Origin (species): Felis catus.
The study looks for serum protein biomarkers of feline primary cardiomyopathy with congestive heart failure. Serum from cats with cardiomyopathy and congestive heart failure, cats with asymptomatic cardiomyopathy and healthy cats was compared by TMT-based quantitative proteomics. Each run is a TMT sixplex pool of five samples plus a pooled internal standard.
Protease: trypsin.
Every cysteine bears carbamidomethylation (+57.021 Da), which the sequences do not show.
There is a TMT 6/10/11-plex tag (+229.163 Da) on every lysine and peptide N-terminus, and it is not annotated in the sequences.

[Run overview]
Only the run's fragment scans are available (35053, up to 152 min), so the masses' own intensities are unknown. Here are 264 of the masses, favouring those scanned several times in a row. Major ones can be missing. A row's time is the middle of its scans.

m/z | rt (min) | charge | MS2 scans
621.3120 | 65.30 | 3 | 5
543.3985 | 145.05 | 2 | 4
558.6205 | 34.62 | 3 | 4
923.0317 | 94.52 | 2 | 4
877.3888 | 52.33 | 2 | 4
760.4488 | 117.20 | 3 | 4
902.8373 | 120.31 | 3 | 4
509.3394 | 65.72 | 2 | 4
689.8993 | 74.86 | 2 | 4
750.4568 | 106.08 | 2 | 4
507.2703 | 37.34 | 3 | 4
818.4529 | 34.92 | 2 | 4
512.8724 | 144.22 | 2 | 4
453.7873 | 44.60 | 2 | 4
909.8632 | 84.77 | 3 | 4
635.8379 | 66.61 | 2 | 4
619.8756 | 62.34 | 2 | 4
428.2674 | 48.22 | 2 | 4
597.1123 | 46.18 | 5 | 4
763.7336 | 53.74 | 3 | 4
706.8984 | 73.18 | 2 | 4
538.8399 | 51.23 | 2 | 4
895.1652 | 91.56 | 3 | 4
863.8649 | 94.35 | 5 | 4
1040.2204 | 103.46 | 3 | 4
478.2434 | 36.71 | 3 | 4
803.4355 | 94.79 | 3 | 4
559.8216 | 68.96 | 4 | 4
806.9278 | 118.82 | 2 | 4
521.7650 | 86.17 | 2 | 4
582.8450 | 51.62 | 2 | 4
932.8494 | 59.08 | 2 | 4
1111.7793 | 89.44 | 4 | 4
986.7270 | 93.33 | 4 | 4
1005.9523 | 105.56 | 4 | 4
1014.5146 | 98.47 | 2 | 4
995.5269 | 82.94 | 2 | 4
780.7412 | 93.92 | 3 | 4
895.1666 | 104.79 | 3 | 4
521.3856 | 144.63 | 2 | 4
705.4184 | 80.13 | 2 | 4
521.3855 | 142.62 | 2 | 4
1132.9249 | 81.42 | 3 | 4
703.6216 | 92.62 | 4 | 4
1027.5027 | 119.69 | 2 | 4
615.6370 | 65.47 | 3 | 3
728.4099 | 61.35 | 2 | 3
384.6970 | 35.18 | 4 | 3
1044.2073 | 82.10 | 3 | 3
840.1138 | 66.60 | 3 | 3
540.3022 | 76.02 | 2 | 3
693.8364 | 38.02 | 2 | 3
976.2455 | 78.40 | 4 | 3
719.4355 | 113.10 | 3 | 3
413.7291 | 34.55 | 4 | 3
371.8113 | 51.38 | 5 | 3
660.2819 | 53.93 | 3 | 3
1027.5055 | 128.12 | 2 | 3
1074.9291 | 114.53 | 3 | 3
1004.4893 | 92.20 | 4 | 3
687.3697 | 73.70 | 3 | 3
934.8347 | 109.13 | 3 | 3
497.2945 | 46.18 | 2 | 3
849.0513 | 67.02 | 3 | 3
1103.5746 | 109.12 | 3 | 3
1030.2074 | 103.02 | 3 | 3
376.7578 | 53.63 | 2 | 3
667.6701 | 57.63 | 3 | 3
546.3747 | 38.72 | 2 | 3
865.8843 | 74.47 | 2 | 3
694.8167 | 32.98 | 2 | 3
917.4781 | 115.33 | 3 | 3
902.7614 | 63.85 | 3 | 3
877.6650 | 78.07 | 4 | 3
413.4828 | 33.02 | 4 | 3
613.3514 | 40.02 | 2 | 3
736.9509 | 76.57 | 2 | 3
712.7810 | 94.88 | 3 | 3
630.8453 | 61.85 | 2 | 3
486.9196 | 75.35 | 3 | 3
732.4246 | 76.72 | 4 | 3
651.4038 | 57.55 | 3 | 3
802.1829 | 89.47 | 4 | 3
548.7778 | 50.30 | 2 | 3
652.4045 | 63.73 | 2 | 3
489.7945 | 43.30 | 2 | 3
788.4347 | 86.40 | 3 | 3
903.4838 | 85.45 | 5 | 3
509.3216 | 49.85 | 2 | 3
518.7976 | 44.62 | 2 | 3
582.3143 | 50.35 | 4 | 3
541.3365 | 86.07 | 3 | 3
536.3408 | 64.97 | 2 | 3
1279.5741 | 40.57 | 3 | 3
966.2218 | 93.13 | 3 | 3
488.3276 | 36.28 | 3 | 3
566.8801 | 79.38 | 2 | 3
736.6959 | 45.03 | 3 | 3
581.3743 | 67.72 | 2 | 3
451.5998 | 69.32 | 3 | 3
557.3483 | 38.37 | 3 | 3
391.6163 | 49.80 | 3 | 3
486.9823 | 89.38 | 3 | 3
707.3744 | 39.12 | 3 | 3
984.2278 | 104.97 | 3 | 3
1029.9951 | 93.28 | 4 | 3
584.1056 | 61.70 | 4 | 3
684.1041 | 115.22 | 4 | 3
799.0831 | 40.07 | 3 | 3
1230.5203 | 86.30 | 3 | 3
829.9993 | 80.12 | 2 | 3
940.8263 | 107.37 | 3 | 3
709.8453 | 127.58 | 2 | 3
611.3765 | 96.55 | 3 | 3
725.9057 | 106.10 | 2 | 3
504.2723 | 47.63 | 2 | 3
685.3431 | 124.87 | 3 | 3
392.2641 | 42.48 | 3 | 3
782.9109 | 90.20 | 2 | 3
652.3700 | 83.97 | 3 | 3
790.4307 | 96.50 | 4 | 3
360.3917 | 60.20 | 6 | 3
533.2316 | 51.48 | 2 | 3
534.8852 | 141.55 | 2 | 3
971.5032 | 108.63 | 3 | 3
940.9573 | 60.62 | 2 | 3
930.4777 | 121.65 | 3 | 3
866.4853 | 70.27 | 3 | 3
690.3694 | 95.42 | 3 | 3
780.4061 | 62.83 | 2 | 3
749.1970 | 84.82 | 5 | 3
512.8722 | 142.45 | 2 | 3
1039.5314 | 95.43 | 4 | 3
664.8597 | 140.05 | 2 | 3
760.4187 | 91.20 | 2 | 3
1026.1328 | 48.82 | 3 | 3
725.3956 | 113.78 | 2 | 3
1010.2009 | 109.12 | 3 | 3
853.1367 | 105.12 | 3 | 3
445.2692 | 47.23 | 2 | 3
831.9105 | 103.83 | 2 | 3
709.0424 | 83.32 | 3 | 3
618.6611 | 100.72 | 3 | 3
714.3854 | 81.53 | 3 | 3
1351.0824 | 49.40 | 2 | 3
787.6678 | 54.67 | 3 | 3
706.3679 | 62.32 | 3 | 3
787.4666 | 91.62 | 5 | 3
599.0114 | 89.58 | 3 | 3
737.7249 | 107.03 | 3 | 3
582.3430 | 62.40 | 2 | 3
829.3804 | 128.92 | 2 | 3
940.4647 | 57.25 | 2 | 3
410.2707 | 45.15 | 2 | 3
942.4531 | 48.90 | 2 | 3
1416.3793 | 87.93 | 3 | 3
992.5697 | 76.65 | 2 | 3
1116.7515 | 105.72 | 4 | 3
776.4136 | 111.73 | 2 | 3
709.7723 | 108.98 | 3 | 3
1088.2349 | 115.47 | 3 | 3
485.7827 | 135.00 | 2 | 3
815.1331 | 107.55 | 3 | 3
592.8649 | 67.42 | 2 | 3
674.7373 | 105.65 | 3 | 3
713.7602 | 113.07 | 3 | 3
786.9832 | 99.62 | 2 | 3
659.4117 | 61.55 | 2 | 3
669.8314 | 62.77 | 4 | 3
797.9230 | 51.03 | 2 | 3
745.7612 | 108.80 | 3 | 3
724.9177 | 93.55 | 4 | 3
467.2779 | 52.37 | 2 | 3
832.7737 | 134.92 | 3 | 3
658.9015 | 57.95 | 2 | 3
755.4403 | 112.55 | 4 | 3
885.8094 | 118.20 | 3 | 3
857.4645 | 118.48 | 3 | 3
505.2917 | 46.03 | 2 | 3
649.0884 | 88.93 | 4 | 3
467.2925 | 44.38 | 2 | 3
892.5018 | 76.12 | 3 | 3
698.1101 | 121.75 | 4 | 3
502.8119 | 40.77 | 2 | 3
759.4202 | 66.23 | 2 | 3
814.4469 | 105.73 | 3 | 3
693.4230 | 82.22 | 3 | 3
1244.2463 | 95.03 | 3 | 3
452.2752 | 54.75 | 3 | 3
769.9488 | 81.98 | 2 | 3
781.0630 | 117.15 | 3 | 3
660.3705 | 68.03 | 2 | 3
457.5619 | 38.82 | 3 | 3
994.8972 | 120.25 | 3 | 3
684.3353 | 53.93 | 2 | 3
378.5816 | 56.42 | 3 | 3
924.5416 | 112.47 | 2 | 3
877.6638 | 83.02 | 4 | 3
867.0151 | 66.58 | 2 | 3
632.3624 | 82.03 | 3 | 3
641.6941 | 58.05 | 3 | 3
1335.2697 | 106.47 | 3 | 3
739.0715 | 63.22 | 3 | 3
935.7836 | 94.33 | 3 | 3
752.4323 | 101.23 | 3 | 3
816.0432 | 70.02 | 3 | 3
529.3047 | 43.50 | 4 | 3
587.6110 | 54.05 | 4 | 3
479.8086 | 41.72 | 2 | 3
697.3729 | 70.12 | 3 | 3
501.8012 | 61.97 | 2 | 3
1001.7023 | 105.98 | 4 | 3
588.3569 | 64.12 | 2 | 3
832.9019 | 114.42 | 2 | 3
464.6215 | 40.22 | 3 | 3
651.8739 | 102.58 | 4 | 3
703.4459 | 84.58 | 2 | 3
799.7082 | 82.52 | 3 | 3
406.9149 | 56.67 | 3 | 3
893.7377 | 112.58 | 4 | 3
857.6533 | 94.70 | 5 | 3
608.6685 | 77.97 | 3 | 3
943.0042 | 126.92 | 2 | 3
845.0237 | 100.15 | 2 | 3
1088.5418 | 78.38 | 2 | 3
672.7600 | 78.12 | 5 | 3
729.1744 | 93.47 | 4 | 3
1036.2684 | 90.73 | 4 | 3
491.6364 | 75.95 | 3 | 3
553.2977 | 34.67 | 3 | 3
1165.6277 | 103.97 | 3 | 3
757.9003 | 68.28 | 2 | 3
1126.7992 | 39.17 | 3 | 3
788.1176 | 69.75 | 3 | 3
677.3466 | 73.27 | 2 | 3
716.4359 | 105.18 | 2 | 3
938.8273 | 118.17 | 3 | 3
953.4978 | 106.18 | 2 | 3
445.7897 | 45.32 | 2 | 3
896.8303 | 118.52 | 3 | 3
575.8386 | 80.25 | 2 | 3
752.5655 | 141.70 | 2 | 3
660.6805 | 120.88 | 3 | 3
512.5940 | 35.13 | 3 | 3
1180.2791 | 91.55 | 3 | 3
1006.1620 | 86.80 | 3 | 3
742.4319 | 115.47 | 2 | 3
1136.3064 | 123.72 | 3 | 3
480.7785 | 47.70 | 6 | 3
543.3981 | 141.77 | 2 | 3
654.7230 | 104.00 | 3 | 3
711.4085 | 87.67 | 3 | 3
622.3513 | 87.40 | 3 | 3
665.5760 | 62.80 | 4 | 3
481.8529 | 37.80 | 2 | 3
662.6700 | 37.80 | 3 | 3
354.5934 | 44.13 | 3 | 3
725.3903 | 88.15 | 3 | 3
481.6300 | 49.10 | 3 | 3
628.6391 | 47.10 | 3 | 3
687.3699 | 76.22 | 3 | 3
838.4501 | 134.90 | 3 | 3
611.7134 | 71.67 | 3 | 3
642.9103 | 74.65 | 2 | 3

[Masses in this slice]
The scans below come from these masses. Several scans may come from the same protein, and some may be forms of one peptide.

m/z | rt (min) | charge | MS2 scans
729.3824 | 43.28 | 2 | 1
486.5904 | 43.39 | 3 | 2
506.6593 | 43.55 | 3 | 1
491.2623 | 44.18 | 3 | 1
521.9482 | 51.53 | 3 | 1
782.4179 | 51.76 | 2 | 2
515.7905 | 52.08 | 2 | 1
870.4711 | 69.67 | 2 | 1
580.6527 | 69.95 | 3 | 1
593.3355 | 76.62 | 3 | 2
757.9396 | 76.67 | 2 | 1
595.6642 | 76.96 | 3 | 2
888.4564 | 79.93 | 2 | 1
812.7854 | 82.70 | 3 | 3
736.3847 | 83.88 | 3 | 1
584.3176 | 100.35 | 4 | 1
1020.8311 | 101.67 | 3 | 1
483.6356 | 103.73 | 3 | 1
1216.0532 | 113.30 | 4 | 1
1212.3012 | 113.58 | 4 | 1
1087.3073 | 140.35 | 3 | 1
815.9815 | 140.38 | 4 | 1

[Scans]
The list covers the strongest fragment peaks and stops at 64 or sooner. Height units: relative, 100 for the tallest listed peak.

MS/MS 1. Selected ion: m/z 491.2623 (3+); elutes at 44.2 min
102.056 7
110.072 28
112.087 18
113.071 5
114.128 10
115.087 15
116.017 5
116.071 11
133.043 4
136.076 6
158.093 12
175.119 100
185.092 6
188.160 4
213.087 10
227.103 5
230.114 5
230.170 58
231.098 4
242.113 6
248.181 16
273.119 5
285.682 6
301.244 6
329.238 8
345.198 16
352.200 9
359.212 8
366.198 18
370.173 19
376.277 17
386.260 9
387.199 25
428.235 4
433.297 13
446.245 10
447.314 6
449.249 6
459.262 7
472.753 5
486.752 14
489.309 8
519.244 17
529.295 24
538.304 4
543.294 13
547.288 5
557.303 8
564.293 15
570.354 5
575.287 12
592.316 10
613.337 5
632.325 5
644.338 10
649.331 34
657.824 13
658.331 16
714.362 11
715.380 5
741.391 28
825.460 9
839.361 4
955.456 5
Peak annotations: 175.119 = y1 +R, 387.199 = y3 +PD, 557.303 = y5 +GI, 644.338 = y6 +S, 741.391 = y7 +P, 449.249 = y8(2+) +R, 359.212 = b1 +D(me), 446.245 = b2 +S, 575.287 = b3 +E, 366.198 = b4(2+) +R, 486.752 = b7(2+) +PSG, 543.294 = b8(2+) +I, 649.331 = b10(2+) +PD, 158.093 = y1-NH3, 273.119 = y2-NH3, 370.173 = y3-NH3, 428.235 = b2-H2O, 714.362 = b4-NH3, 547.288 = a3, 185.092 = PS internal, 213.087 = PD internal, 242.113 = PSG internal, 102.056 = immonium E, 112.087 = immonium R-NH3, 230.170 = cleaved tag
Ranking:
1. D(me)SERPSGIPDR, probability 0.35
2. DSE(me)RPSGIPDR, probability 0.30
3. something else, probability 0.35
Positional isomers that this scan does not fully resolve.

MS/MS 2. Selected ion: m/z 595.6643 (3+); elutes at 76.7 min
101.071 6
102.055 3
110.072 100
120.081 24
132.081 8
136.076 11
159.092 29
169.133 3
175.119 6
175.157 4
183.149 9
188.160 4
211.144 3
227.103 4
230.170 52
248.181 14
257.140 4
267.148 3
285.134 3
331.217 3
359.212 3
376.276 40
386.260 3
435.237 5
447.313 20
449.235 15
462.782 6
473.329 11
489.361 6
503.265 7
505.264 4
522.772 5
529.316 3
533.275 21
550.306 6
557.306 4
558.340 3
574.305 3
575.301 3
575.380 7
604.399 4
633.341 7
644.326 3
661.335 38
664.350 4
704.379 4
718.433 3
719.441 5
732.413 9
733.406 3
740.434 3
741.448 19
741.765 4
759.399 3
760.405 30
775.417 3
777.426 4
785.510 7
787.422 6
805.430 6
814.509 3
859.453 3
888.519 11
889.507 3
Peak annotations: 376.276 = y1 +K, 447.313 = y2 +A, 741.448 = y4 +FF, 888.519 = y5 +F, 331.217 = b1 +T, 533.275 = b3 +SD, 661.335 = b4 +Q, 760.405 = b5 +V, 449.235 = b6(2+) +H, 522.772 = b7(2+) +F, 633.341 = a4, 732.413 = a5, 257.140 = HF-CO internal, 285.134 = HF internal, 101.071 = immonium Q, 110.072 = immonium H, 120.081 = immonium F, 230.170 = cleaved tag
Ranking:
1. TSDQVHFFFAK, probability 0.99

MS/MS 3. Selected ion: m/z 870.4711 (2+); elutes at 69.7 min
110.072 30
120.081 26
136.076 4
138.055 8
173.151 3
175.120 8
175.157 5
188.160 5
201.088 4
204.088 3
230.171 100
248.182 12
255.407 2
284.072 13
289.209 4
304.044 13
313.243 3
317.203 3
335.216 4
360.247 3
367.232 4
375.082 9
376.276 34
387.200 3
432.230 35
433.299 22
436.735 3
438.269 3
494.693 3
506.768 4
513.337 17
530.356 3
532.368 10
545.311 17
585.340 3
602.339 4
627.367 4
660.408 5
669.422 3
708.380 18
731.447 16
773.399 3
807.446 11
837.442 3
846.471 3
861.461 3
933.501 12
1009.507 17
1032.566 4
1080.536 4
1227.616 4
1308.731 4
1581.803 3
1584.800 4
Peak annotations: 376.276 = y1 +K, 513.337 = y2 +H, 660.408 = y3 +F, 731.447 = y4 +A, 846.471 = y5 +D, 933.501 = y6 +S, 1032.566 = y7 +V, 1308.731 = y9 +LY, 317.203 = b1 +S, 432.230 = b2 +D, 545.311 = b3 +L, 708.380 = b4 +Y, 807.446 = b5 +V, 1009.507 = b7 +SD, 1080.536 = b8 +A, 1227.616 = b9 +F, 289.209 = a1, 861.461 = p-H2O(2+), 110.072 = immonium H, 120.081 = immonium F, 136.076 = immonium Y, 230.171 = cleaved tag
Ranking:
1. SDLYVSDAFHK, probability 0.99

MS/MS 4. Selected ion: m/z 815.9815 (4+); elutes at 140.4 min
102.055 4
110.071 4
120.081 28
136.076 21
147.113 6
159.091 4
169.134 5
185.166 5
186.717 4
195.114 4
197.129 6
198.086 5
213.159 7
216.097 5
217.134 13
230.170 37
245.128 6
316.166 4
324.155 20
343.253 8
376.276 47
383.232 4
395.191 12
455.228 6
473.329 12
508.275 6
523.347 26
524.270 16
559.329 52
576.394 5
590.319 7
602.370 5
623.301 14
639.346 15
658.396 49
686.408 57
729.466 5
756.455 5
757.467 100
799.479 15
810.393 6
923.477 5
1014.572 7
Peak annotations: 376.276 = y1 +K, 523.347 = y2 +F, 686.408 = y3 +Y, 1014.572 = y6 +NTI, 343.253 = b1 +I, 559.329 = b3 +TD, 658.396 = b4 +V, 757.467 = b5 +V, 729.466 = a5, 169.134 = VP-CO internal, 185.166 = VL-CO internal, 195.114 = PP internal, 197.129 = VP internal, 198.086 = NT-H2O internal, 213.159 = VL internal, 216.097 = NT internal, 324.155 = PPE internal, 395.191 = PPEA internal, 508.275 = PPEAI internal, 623.301 = PPEAID internal, 102.055 = immonium E, 120.081 = immonium F, 136.076 = immonium Y, 230.170 = cleaved tag
Ranking:
1. ITDVVPPEAIDELTVLVLVNTIYFK as its M+1 isotope, probability 0.90

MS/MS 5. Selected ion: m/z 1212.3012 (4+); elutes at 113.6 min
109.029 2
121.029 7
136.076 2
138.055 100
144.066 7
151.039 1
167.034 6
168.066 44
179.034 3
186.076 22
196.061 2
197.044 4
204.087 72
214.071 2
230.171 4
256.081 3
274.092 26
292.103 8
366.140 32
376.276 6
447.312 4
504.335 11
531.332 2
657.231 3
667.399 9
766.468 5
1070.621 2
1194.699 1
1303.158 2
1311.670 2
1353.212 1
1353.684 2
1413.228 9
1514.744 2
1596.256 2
Peak annotations: -
Ranking: unidentified

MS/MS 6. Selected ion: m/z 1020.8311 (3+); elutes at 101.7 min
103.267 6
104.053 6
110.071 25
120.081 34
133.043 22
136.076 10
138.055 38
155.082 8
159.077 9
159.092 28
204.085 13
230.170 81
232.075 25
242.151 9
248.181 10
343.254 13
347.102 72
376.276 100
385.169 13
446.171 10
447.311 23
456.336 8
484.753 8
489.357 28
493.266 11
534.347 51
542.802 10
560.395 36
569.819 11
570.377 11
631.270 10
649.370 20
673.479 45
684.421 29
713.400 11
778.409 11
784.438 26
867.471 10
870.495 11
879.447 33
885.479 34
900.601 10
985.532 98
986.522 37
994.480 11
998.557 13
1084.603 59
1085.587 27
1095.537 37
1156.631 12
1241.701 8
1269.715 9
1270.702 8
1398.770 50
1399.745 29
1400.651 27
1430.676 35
Peak annotations: 376.276 = y1 +K, 447.311 = y2 +A, 534.347 = y3 +S, 649.370 = y4 +D, 778.409 = y5 +E, 879.447 = y6 +T, 994.480 = y7 +D, 1095.537 = y8 +T, 1400.651 = y11 +GTF, 343.254 = b1 +L, 456.336 = b2 +L, 570.377 = b3 +N, 684.421 = b4 +N, 870.495 = b5 +W, 985.532 = b6 +D, 1084.603 = b7 +V, 1430.676 = b10 +CAD, 159.077 = GT internal, 232.075 = CA internal, 347.102 = CAD internal, 446.171 = DVCA internal, 104.053 = immonium M, 120.081 = immonium F, 133.043 = immonium C(cam), 159.092 = immonium W, 230.170 = cleaved tag
Ranking:
1. LLNNWDVCADMVGTFTDTEDSAK, probability 0.99

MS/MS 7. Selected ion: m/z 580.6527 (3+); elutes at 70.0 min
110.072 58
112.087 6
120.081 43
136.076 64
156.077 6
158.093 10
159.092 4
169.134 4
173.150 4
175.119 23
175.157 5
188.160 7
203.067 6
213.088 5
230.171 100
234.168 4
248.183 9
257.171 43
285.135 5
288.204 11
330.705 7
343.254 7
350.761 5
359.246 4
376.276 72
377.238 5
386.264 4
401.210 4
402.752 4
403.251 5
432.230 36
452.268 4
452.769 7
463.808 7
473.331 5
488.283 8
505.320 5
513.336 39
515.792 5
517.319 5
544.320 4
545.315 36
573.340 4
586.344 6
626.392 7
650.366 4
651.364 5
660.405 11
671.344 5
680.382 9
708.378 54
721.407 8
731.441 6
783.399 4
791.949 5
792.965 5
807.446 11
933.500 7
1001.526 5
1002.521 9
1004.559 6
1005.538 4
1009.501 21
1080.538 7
Same neutral mass as scan 3, in a different charge state and at about the same time. Recurring here: scan 3's b5, b7, b8, y1, y2, y3, y4 and y6.
Peak annotations: 376.276 = y1 +K, 513.336 = y2 +H, 257.171 = y2(2+), 660.405 = y3 +F, 330.705 = y3(2+), 731.441 = y4 +A, 933.500 = y6 +SD, 432.230 = b2 +SD, 545.315 = b3 +L, 708.378 = b4 +Y, 807.446 = b5 +V, 1009.501 = b7 +SD, 1080.538 = b8 +A, 359.246 = y1-NH3, 517.319 = a3, 680.382 = a4, 203.067 = SD internal, 285.135 = FH internal, 110.072 = immonium H, 120.081 = immonium F, 136.076 = immonium Y, 230.171 = cleaved tag
Ranking:
1. SDLYVSDAFHK, probability 0.99

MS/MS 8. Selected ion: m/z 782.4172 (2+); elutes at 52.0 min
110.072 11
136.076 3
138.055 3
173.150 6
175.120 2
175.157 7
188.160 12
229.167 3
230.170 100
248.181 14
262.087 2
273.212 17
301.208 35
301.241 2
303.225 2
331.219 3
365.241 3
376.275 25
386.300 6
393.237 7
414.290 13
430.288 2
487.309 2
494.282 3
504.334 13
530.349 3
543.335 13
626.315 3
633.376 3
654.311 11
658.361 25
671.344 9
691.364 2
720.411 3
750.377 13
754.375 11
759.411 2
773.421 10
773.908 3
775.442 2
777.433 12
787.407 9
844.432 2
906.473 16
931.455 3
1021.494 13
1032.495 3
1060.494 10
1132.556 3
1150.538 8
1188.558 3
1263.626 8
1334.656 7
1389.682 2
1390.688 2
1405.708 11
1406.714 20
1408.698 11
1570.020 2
Peak annotations: 376.275 = y1 +K, 504.334 = y2 +Q, 633.376 = y3 +E, 720.411 = y4 +S, 777.433 = y5 +G, 906.473 = y6 +E, 1021.494 = y7 +D, 1150.538 = y8 +E, 1263.626 = y9 +I, 301.208 = b1 +A, 414.290 = b2 +I, 543.335 = b3 +E, 658.361 = b4 +D, 787.407 = b5 +E, 844.432 = b6 +G, 931.455 = b7 +S, 1060.494 = b8 +E, 1188.558 = b9 +Q, 487.309 = y2-NH3, 759.411 = y5-H2O, 273.212 = a1, 386.300 = a2, 773.421 = p-H2O(2+), 773.908 = p-NH3(2+), 230.170 = cleaved tag
Ranking:
1. AIEDEGSEQK, probability 0.99

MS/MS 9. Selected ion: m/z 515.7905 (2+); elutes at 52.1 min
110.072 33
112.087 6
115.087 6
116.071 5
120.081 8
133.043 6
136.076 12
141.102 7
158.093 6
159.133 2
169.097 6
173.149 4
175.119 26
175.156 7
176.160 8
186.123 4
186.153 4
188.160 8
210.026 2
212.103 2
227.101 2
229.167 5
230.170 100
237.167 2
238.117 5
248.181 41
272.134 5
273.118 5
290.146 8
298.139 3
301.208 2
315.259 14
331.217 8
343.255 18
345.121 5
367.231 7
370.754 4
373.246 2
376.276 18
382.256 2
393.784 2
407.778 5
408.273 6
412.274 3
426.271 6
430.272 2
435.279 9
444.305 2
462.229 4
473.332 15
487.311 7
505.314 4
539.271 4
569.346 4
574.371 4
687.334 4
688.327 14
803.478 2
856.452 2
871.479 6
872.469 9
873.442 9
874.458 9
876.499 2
Peak annotations: 175.119 = y1 +R, 290.146 = y2 +N(deam), 462.229 = y4 +AT, 688.327 = y6 +PE, 343.255 = b1 +I, 569.346 = b3 +PE, 158.093 = y1-NH3, 272.134 = y2-H2O, 273.118 = y2-NH3, 315.259 = a1, 112.087 = immonium R-NH3, 230.170 = cleaved tag
Ranking:
1. IPEATN(deam)R, probability 0.95

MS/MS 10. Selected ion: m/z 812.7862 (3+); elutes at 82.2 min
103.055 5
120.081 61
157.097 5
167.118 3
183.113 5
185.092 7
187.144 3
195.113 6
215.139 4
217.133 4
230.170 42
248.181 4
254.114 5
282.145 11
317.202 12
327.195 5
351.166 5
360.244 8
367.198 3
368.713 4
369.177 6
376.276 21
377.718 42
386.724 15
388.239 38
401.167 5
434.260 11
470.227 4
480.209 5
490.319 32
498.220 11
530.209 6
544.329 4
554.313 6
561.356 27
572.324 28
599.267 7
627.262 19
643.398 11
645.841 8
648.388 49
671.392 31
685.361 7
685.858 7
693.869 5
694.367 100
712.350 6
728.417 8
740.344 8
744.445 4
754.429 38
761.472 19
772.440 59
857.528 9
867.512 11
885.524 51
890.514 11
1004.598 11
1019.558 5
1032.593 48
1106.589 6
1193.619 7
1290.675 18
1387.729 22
Peak annotations: 376.276 = y1 +K, 728.417 = y10(2+), 317.202 = b1 +S, 388.239 = b2 +A, 572.324 = b4 +SP, 554.313 = b4-H2O, 360.244 = a2, 544.329 = a4, 120.081 = immonium F, 230.170 = cleaved tag
Ranking:
1. SASPHRNAYRTEFQALK as its M+2 isotope, probability 0.60
2. something else, probability 0.40

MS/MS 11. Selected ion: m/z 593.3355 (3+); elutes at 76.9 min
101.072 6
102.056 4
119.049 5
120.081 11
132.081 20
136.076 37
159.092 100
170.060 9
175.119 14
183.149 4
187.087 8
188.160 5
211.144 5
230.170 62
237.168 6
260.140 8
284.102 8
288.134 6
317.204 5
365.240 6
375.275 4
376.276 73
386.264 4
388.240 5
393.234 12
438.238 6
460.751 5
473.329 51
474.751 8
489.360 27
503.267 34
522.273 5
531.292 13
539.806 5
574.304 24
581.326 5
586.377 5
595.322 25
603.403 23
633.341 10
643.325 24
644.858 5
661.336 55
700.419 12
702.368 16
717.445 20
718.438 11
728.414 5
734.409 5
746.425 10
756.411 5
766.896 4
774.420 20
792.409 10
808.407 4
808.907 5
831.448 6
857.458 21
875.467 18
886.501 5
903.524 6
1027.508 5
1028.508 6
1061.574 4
Peak annotations: 376.276 = y1 +K, 489.360 = y2 +L, 603.403 = y3 +N, 717.445 = y4 +N, 903.524 = y5 +W, 317.204 = b1 +S, 388.240 = b2 +A, 503.267 = b3 +D, 574.304 = b4 +A, 661.336 = b5 +S, 774.420 = b6 +L, 875.467 = b7 +T, 586.377 = y3-NH3, 700.419 = y4-NH3, 886.501 = y5-NH3, 643.325 = b5-H2O, 756.411 = b6-H2O, 857.458 = b7-H2O, 633.341 = a5, 746.425 = a6, 260.140 = TW-CO internal, 288.134 = TW internal, 159.092 = immonium W, 230.170 = cleaved tag
Ranking:
1. SADASLTWNNLK, probability 0.75
2. something else, probability 0.25

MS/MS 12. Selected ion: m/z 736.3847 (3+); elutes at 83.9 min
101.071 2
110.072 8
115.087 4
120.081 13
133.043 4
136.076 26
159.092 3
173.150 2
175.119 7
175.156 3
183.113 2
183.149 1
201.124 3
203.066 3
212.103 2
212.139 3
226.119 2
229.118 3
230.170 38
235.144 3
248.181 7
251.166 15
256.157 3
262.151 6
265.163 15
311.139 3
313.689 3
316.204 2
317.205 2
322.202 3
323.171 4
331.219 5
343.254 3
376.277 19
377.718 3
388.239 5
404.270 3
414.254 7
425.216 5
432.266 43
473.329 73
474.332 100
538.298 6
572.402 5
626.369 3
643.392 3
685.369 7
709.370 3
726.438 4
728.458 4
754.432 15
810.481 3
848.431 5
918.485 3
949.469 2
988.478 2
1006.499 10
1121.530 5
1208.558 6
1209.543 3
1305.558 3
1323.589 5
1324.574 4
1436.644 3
Peak annotations: -
Ranking: no reliable match

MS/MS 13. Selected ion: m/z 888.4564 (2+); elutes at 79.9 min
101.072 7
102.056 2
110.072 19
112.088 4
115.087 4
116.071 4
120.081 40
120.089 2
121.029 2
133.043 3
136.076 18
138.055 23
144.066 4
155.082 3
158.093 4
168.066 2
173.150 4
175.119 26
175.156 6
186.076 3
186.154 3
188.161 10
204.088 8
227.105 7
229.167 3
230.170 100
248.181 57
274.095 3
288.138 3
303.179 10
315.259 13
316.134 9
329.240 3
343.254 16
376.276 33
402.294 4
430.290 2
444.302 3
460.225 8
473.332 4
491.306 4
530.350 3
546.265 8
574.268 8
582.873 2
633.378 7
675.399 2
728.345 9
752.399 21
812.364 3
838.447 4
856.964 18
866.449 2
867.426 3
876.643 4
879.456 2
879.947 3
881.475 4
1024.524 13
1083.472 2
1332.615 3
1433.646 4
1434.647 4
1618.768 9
Peak annotations: 175.119 = y1 +R, 752.399 = y6, 867.426 = y7 +D, 1332.615 = y12, 1433.646 = y13 +T, 343.254 = b1 +L, 444.302 = b2 +T, 675.399 = b5 +GSS, 838.447 = b6 +Y, 1024.524 = b8 +AD, 158.093 = y1-NH3, 315.259 = a1, 473.332 = a3, 879.456 = p-H2O(2+), 879.947 = p-NH3(2+), 102.056 = immonium E, 112.088 = immonium R-NH3, 120.081 = immonium F, 136.076 = immonium Y, 230.170 = cleaved tag, 1434.647 = y13 13C
Ranking:
1. LTGSSYADSFLTER, probability 0.99

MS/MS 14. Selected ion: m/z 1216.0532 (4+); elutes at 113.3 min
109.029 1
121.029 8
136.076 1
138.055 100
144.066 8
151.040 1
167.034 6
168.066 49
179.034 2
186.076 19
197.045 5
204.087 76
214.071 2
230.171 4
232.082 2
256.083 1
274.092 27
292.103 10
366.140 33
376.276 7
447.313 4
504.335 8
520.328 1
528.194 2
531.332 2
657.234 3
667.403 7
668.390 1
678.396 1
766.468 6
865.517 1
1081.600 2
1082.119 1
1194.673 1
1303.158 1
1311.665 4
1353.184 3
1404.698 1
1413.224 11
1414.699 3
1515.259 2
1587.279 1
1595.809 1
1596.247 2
Peak annotations: 376.276 = y1 +K, 447.313 = y2 +A, 504.335 = y3 +G, 667.403 = y4 +Y, 766.468 = y5 +V, 1081.600 = y8 +SEV, 1194.673 = y9 +I, 531.332 = b3 +SIT, 678.396 = b4 +F, 138.055 = HexNAc fragment oxonium, 144.066 = HexNAc fragment oxonium, 168.066 = HexNAc-2H2O oxonium, 186.076 = HexNAc-H2O oxonium, 204.087 = HexNAc oxonium, 366.140 = HexHexNAc oxonium, 528.194 = Hex2HexNAc oxonium, 1311.665 = Y0(2+), 1413.224 = Y1(2+), 1595.809 = Y3(2+), 136.076 = immonium Y, 230.171 = cleaved tag
Ranking:
1. SITFNETYQDISEVVYGAK, glycosylated (about 2239 Da of glycan, composition uncertain), probability 0.90

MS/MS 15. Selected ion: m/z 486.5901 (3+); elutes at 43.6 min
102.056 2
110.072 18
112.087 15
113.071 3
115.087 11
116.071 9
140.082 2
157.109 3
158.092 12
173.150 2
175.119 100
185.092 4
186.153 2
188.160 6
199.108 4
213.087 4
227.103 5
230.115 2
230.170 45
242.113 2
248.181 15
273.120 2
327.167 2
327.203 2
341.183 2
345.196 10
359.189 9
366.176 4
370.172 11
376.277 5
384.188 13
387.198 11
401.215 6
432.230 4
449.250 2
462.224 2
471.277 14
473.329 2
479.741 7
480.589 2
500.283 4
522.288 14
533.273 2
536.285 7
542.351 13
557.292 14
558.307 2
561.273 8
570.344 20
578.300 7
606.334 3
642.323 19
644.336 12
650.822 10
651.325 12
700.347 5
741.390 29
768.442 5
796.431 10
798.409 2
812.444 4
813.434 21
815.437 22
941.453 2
Peak annotations: 175.119 = y1 +R, 387.198 = y3 +PD, 500.283 = y4 +I, 644.336 = y6 +SG, 741.390 = y7 +P, 449.250 = y8(2+) +R, 557.292 = y10(2+) +SE, 345.196 = b1 +D, 432.230 = b2 +S, 561.273 = b3 +E, 359.189 = b4(2+) +R, 479.741 = b7(2+) +PSG, 536.285 = b8(2+) +I, 642.323 = b10(2+) +PD, 157.109 = y1-H2O, 158.092 = y1-NH3, 273.120 = y2-NH3, 370.172 = y3-NH3, 700.347 = b4-NH3, 941.453 = b7-NH3, 533.273 = a3, 480.589 = p-H2O(3+), 185.092 = PS internal, 213.087 = PD internal, 242.113 = PSG internal, 102.056 = immonium E, 112.087 = immonium R-NH3, 230.170 = cleaved tag
Ranking:
1. DSERPSGIPDR, probability 0.99

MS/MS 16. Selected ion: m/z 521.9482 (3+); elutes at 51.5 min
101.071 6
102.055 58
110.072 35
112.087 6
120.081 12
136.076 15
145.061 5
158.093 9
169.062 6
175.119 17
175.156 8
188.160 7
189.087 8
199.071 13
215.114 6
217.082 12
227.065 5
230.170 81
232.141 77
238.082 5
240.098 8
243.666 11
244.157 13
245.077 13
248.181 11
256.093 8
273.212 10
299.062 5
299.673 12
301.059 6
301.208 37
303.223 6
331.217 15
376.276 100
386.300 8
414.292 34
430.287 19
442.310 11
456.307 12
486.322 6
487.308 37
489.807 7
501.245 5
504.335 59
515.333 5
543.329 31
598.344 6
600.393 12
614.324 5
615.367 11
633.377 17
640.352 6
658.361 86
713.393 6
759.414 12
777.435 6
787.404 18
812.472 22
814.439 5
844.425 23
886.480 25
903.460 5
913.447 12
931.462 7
Same neutral mass as scan 8, in a different charge state and at about the same time. The peaks in common include that scan's b4, b5, b6, b7, y1, y2, y3 and y5.
Peak annotations: 376.276 = y1 +K, 504.335 = y2 +Q, 633.377 = y3 +E, 777.435 = y5 +GS, 301.208 = b1 +A, 414.292 = b2 +I, 543.329 = b3 +E, 658.361 = b4 +D, 787.404 = b5 +E, 844.425 = b6 +G, 931.462 = b7 +S, 486.322 = y2-H2O, 487.308 = y2-NH3, 244.157 = y2-NH3(2+), 615.367 = y3-H2O, 759.414 = y5-H2O, 640.352 = b4-H2O, 913.447 = b7-H2O, 273.212 = a1, 386.300 = a2, 903.460 = a7, 145.061 = GS internal, 189.087 = SE-CO internal, 199.071 = SE-H2O internal, 217.082 = SE internal, 227.065 = ED-H2O internal, 245.077 = ED internal, 101.071 = immonium Q, 102.055 = immonium E, 230.170 = cleaved tag
Ranking:
1. AIEDEGSEQK, probability 0.99
Further peaks fit a co-eluting peptide: TVIGPDGR, charge 2, m/z 522.31; its peaks: 175.119 = y1, 232.141 = y2, 430.287 = b2, 501.245 = y5, 600.393 = b4, 614.324 = y6, 713.393 = y7, 812.472 = b6

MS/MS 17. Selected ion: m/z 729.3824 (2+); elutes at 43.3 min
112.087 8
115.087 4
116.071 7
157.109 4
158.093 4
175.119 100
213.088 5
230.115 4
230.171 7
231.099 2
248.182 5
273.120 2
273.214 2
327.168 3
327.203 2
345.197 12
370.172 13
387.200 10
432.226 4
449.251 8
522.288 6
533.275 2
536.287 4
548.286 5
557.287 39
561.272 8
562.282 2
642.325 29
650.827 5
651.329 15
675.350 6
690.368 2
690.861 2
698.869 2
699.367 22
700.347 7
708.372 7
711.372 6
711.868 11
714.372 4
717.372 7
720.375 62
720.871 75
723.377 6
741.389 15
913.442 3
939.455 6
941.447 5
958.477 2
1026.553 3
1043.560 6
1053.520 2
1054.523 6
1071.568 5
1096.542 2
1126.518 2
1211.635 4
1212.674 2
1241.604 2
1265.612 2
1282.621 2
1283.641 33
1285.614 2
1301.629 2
The same neutral mass as scan 15, at another charge and at about the same time. Shared peaks include that scan's b3, b8(2+), b10(2+), y1, y3, y7, y8(2+) and y10(2+).
Peak annotations: 175.119 = y1 +R, 387.200 = y3 +PD, 741.389 = y7, 449.251 = y8(2+) +R, 557.287 = y10(2+) +SE, 345.197 = b1 +D, 432.226 = b2 +S, 561.272 = b3 +E, 717.372 = b4 +R, 958.477 = b7 +PSG, 1071.568 = b8 +I, 536.287 = b8(2+), 1283.641 = b10 +PD, 642.325 = b10(2+), 157.109 = y1-H2O, 158.093 = y1-NH3, 273.120 = y2-NH3, 370.172 = y3-NH3, 723.377 = y7-H2O, 1096.542 = y10-NH3, 548.286 = y10-H2O(2+), 699.367 = b4-H2O, 700.347 = b4-NH3, 941.447 = b7-NH3, 533.275 = a3, 720.375 = p-H2O(2+), 720.871 = p-NH3(2+), 213.088 = PD internal, 112.087 = immonium R-NH3, 230.171 = cleaved tag
Ranking:
1. DSERPSGIPDR, probability 0.99

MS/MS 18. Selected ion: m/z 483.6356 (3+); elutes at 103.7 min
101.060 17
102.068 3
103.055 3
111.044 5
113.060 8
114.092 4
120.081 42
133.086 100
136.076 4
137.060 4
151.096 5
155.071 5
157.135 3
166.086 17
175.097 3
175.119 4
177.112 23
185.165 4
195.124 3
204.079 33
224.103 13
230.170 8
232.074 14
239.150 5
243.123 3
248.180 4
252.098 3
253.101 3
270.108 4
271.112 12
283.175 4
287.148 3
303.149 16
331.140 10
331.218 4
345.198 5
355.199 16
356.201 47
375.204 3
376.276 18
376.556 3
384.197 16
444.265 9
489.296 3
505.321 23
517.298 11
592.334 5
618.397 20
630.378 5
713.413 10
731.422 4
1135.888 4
Peak annotations: -
Ranking: unidentified

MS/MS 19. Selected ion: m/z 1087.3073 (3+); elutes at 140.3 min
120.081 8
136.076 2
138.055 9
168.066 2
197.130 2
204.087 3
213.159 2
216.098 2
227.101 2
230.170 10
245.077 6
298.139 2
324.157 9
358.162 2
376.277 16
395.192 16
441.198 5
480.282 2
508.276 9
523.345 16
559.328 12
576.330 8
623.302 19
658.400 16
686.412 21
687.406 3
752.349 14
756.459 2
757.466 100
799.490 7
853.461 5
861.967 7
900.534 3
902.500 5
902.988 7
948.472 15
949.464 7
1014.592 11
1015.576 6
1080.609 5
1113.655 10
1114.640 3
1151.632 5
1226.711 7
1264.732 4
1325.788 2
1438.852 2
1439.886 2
Peak annotations: 376.277 = y1 +K, 523.345 = y2 +F, 686.412 = y3 +Y, 799.490 = y4 +I, 900.534 = y5 +T, 1014.592 = y6 +N, 1113.655 = y7 +V, 1226.711 = y8 +L, 1325.788 = y9 +V, 559.328 = b3 +ITD, 658.400 = b4 +V, 757.466 = b5 +V, 1080.609 = b8 +PPE, 1151.632 = b9 +A, 1264.732 = b10 +I, 197.130 = VP internal, 213.159 = VL internal, 216.098 = NT internal, 227.101 = PE internal, 245.077 = DE internal, 298.139 = PEA internal, 324.157 = PPE internal, 358.162 = IDE internal, 395.192 = PPEA internal, 508.276 = PPEAI internal, 623.302 = PPEAID internal, 120.081 = immonium F, 136.076 = immonium Y, 230.170 = cleaved tag
Ranking:
1. ITDVVPPEAIDELTVLVLVNTIYFK, probability 0.90

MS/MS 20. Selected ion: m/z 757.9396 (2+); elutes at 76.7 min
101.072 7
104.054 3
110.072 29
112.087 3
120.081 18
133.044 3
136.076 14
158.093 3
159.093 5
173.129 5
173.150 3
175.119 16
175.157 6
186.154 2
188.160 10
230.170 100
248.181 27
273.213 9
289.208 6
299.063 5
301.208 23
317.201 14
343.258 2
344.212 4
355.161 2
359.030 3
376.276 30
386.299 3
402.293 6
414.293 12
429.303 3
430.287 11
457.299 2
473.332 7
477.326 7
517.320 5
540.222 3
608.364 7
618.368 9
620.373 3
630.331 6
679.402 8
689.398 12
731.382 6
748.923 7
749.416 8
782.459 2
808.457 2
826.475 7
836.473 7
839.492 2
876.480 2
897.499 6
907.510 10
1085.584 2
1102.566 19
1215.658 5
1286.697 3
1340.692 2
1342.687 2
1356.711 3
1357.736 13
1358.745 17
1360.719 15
Peak annotations: 376.276 = y1 +K, 477.326 = y2 +T, 608.364 = y3 +M, 679.402 = y4 +A, 826.475 = y5 +F, 897.499 = y6 +A, 1085.584 = y8 +ST, 317.201 = b1 +S, 430.287 = b2 +I, 517.320 = b3 +S, 618.368 = b4 +T, 689.398 = b5 +A, 836.473 = b6 +F, 907.510 = b7 +A, 808.457 = y5-H2O, 289.208 = a1, 402.293 = a2, 749.416 = p-NH3(2+), 104.054 = immonium M, 120.081 = immonium F, 230.170 = cleaved tag
Ranking:
1. SISTAFAMTK, probability 0.99

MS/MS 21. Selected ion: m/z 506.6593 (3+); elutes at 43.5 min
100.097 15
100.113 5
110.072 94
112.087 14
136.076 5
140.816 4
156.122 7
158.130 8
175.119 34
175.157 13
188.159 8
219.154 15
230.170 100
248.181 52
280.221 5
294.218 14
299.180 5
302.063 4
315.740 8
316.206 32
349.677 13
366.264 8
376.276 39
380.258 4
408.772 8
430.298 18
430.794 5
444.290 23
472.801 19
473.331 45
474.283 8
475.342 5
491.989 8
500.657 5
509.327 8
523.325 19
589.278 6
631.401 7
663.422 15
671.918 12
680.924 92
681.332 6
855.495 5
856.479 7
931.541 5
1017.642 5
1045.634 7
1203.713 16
Peak annotations: 376.276 = y1 +K, 473.331 = y2 +P, 631.401 = y4 +GT, 316.206 = y4(2+), 931.541 = y8, 294.218 = b1(2+) +K, 380.258 = b3(2+) +AT, 408.772 = b4(2+) +G, 444.290 = b5(2+) +A, 472.801 = b6(2+) +G, 1045.634 = b7 +T, 523.325 = b7(2+), 1017.642 = a7, 500.657 = p-H2O(3+), 230.170 = cleaved tag
Ranking:
1. KATGAGTPK, probability 0.99

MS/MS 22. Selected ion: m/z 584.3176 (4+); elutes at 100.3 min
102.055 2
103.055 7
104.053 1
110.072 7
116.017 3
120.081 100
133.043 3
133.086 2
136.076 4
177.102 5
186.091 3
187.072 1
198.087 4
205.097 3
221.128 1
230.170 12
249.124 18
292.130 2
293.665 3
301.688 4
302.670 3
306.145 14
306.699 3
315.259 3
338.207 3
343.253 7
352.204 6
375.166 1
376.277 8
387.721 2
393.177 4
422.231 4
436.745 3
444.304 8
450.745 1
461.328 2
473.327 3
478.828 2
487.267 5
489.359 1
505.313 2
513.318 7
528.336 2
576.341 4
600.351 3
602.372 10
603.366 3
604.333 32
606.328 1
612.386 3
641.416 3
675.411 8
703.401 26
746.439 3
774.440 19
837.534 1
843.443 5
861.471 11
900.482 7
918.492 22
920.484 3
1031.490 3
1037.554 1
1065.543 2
Peak annotations: 376.277 = y1 +K, 505.313 = y2 +E, 602.372 = y3 +P, 301.688 = y3(2+), 487.267 = b2 +EQ, 600.351 = b3 +L, 843.443 = b5 +QD, 1031.490 = b7 +MG, 102.055 = immonium E, 104.053 = immonium M, 120.081 = immonium F, 230.170 = cleaved tag
Ranking:
1. EQLQDMGLVDLFNPEK, probability 0.90

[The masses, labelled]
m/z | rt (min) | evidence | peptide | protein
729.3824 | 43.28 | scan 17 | DSERPSGIPDR | Ig lambda variable (A0A291NH97)
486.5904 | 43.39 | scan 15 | DSERPSGIPDR | Ig lambda variable (A0A291NH97)
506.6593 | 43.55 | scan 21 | KATGAGTPK | H1-3
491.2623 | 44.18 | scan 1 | D(me)SERPSGIPDR (only a guess) | Ig lambda variable (A0A291NH97), if the peptide is right
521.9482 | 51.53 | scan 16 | AIEDEGSEQK | SERPINC1
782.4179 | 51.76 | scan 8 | AIEDEGSEQK | SERPINC1
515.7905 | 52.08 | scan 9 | IPEATN(deam)R | SERPINC1
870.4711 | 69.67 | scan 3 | SDLYVSDAFHK | SERPINC1
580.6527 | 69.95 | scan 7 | SDLYVSDAFHK | SERPINC1
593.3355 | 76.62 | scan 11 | SADASLTWNNLK (uncertain) | -
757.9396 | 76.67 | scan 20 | SISTAFAMTK | SERPINC1
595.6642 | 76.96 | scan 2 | TSDQVHFFFAK | SERPINC1
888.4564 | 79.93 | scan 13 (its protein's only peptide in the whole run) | LTGSSYADSFLTER | ITIH4 (rests on one peptide)
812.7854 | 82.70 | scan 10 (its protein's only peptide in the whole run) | SASPHRNAYRTEFQALK as its M+2 isotope (uncertain) | PPP1R9A, if the peptide is right (rests on one peptide)
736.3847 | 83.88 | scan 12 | no label | -
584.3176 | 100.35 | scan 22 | EQLQDMGLVDLFNPEK | SERPINC1
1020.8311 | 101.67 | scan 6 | LLNNWDVCADMVGTFTDTEDSAK | RBP4
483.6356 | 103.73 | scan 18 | no label | -
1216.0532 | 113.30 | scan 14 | SITFNETYQDISEVVYGAK carrying about 2239 Da of N-glycan of unsettled composition | SERPINC1
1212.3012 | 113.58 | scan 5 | no label | -
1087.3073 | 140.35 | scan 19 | ITDVVPPEAIDELTVLVLVNTIYFK | SERPINC1
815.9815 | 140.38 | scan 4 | ITDVVPPEAIDELTVLVLVNTIYFK as its M+1 isotope | SERPINC1

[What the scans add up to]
- Scans 2, 3, 4, 7, 8, 9, 14, 16, 19, 20 and 22: 8 peptides of Serpin family C member 1 (SERPINC1, A0ABI7WBH0). These scans cover residues 62-78, 114-123, 147-157, 183-201, 230-254, 365-380 and 392-402 of its 449 residues.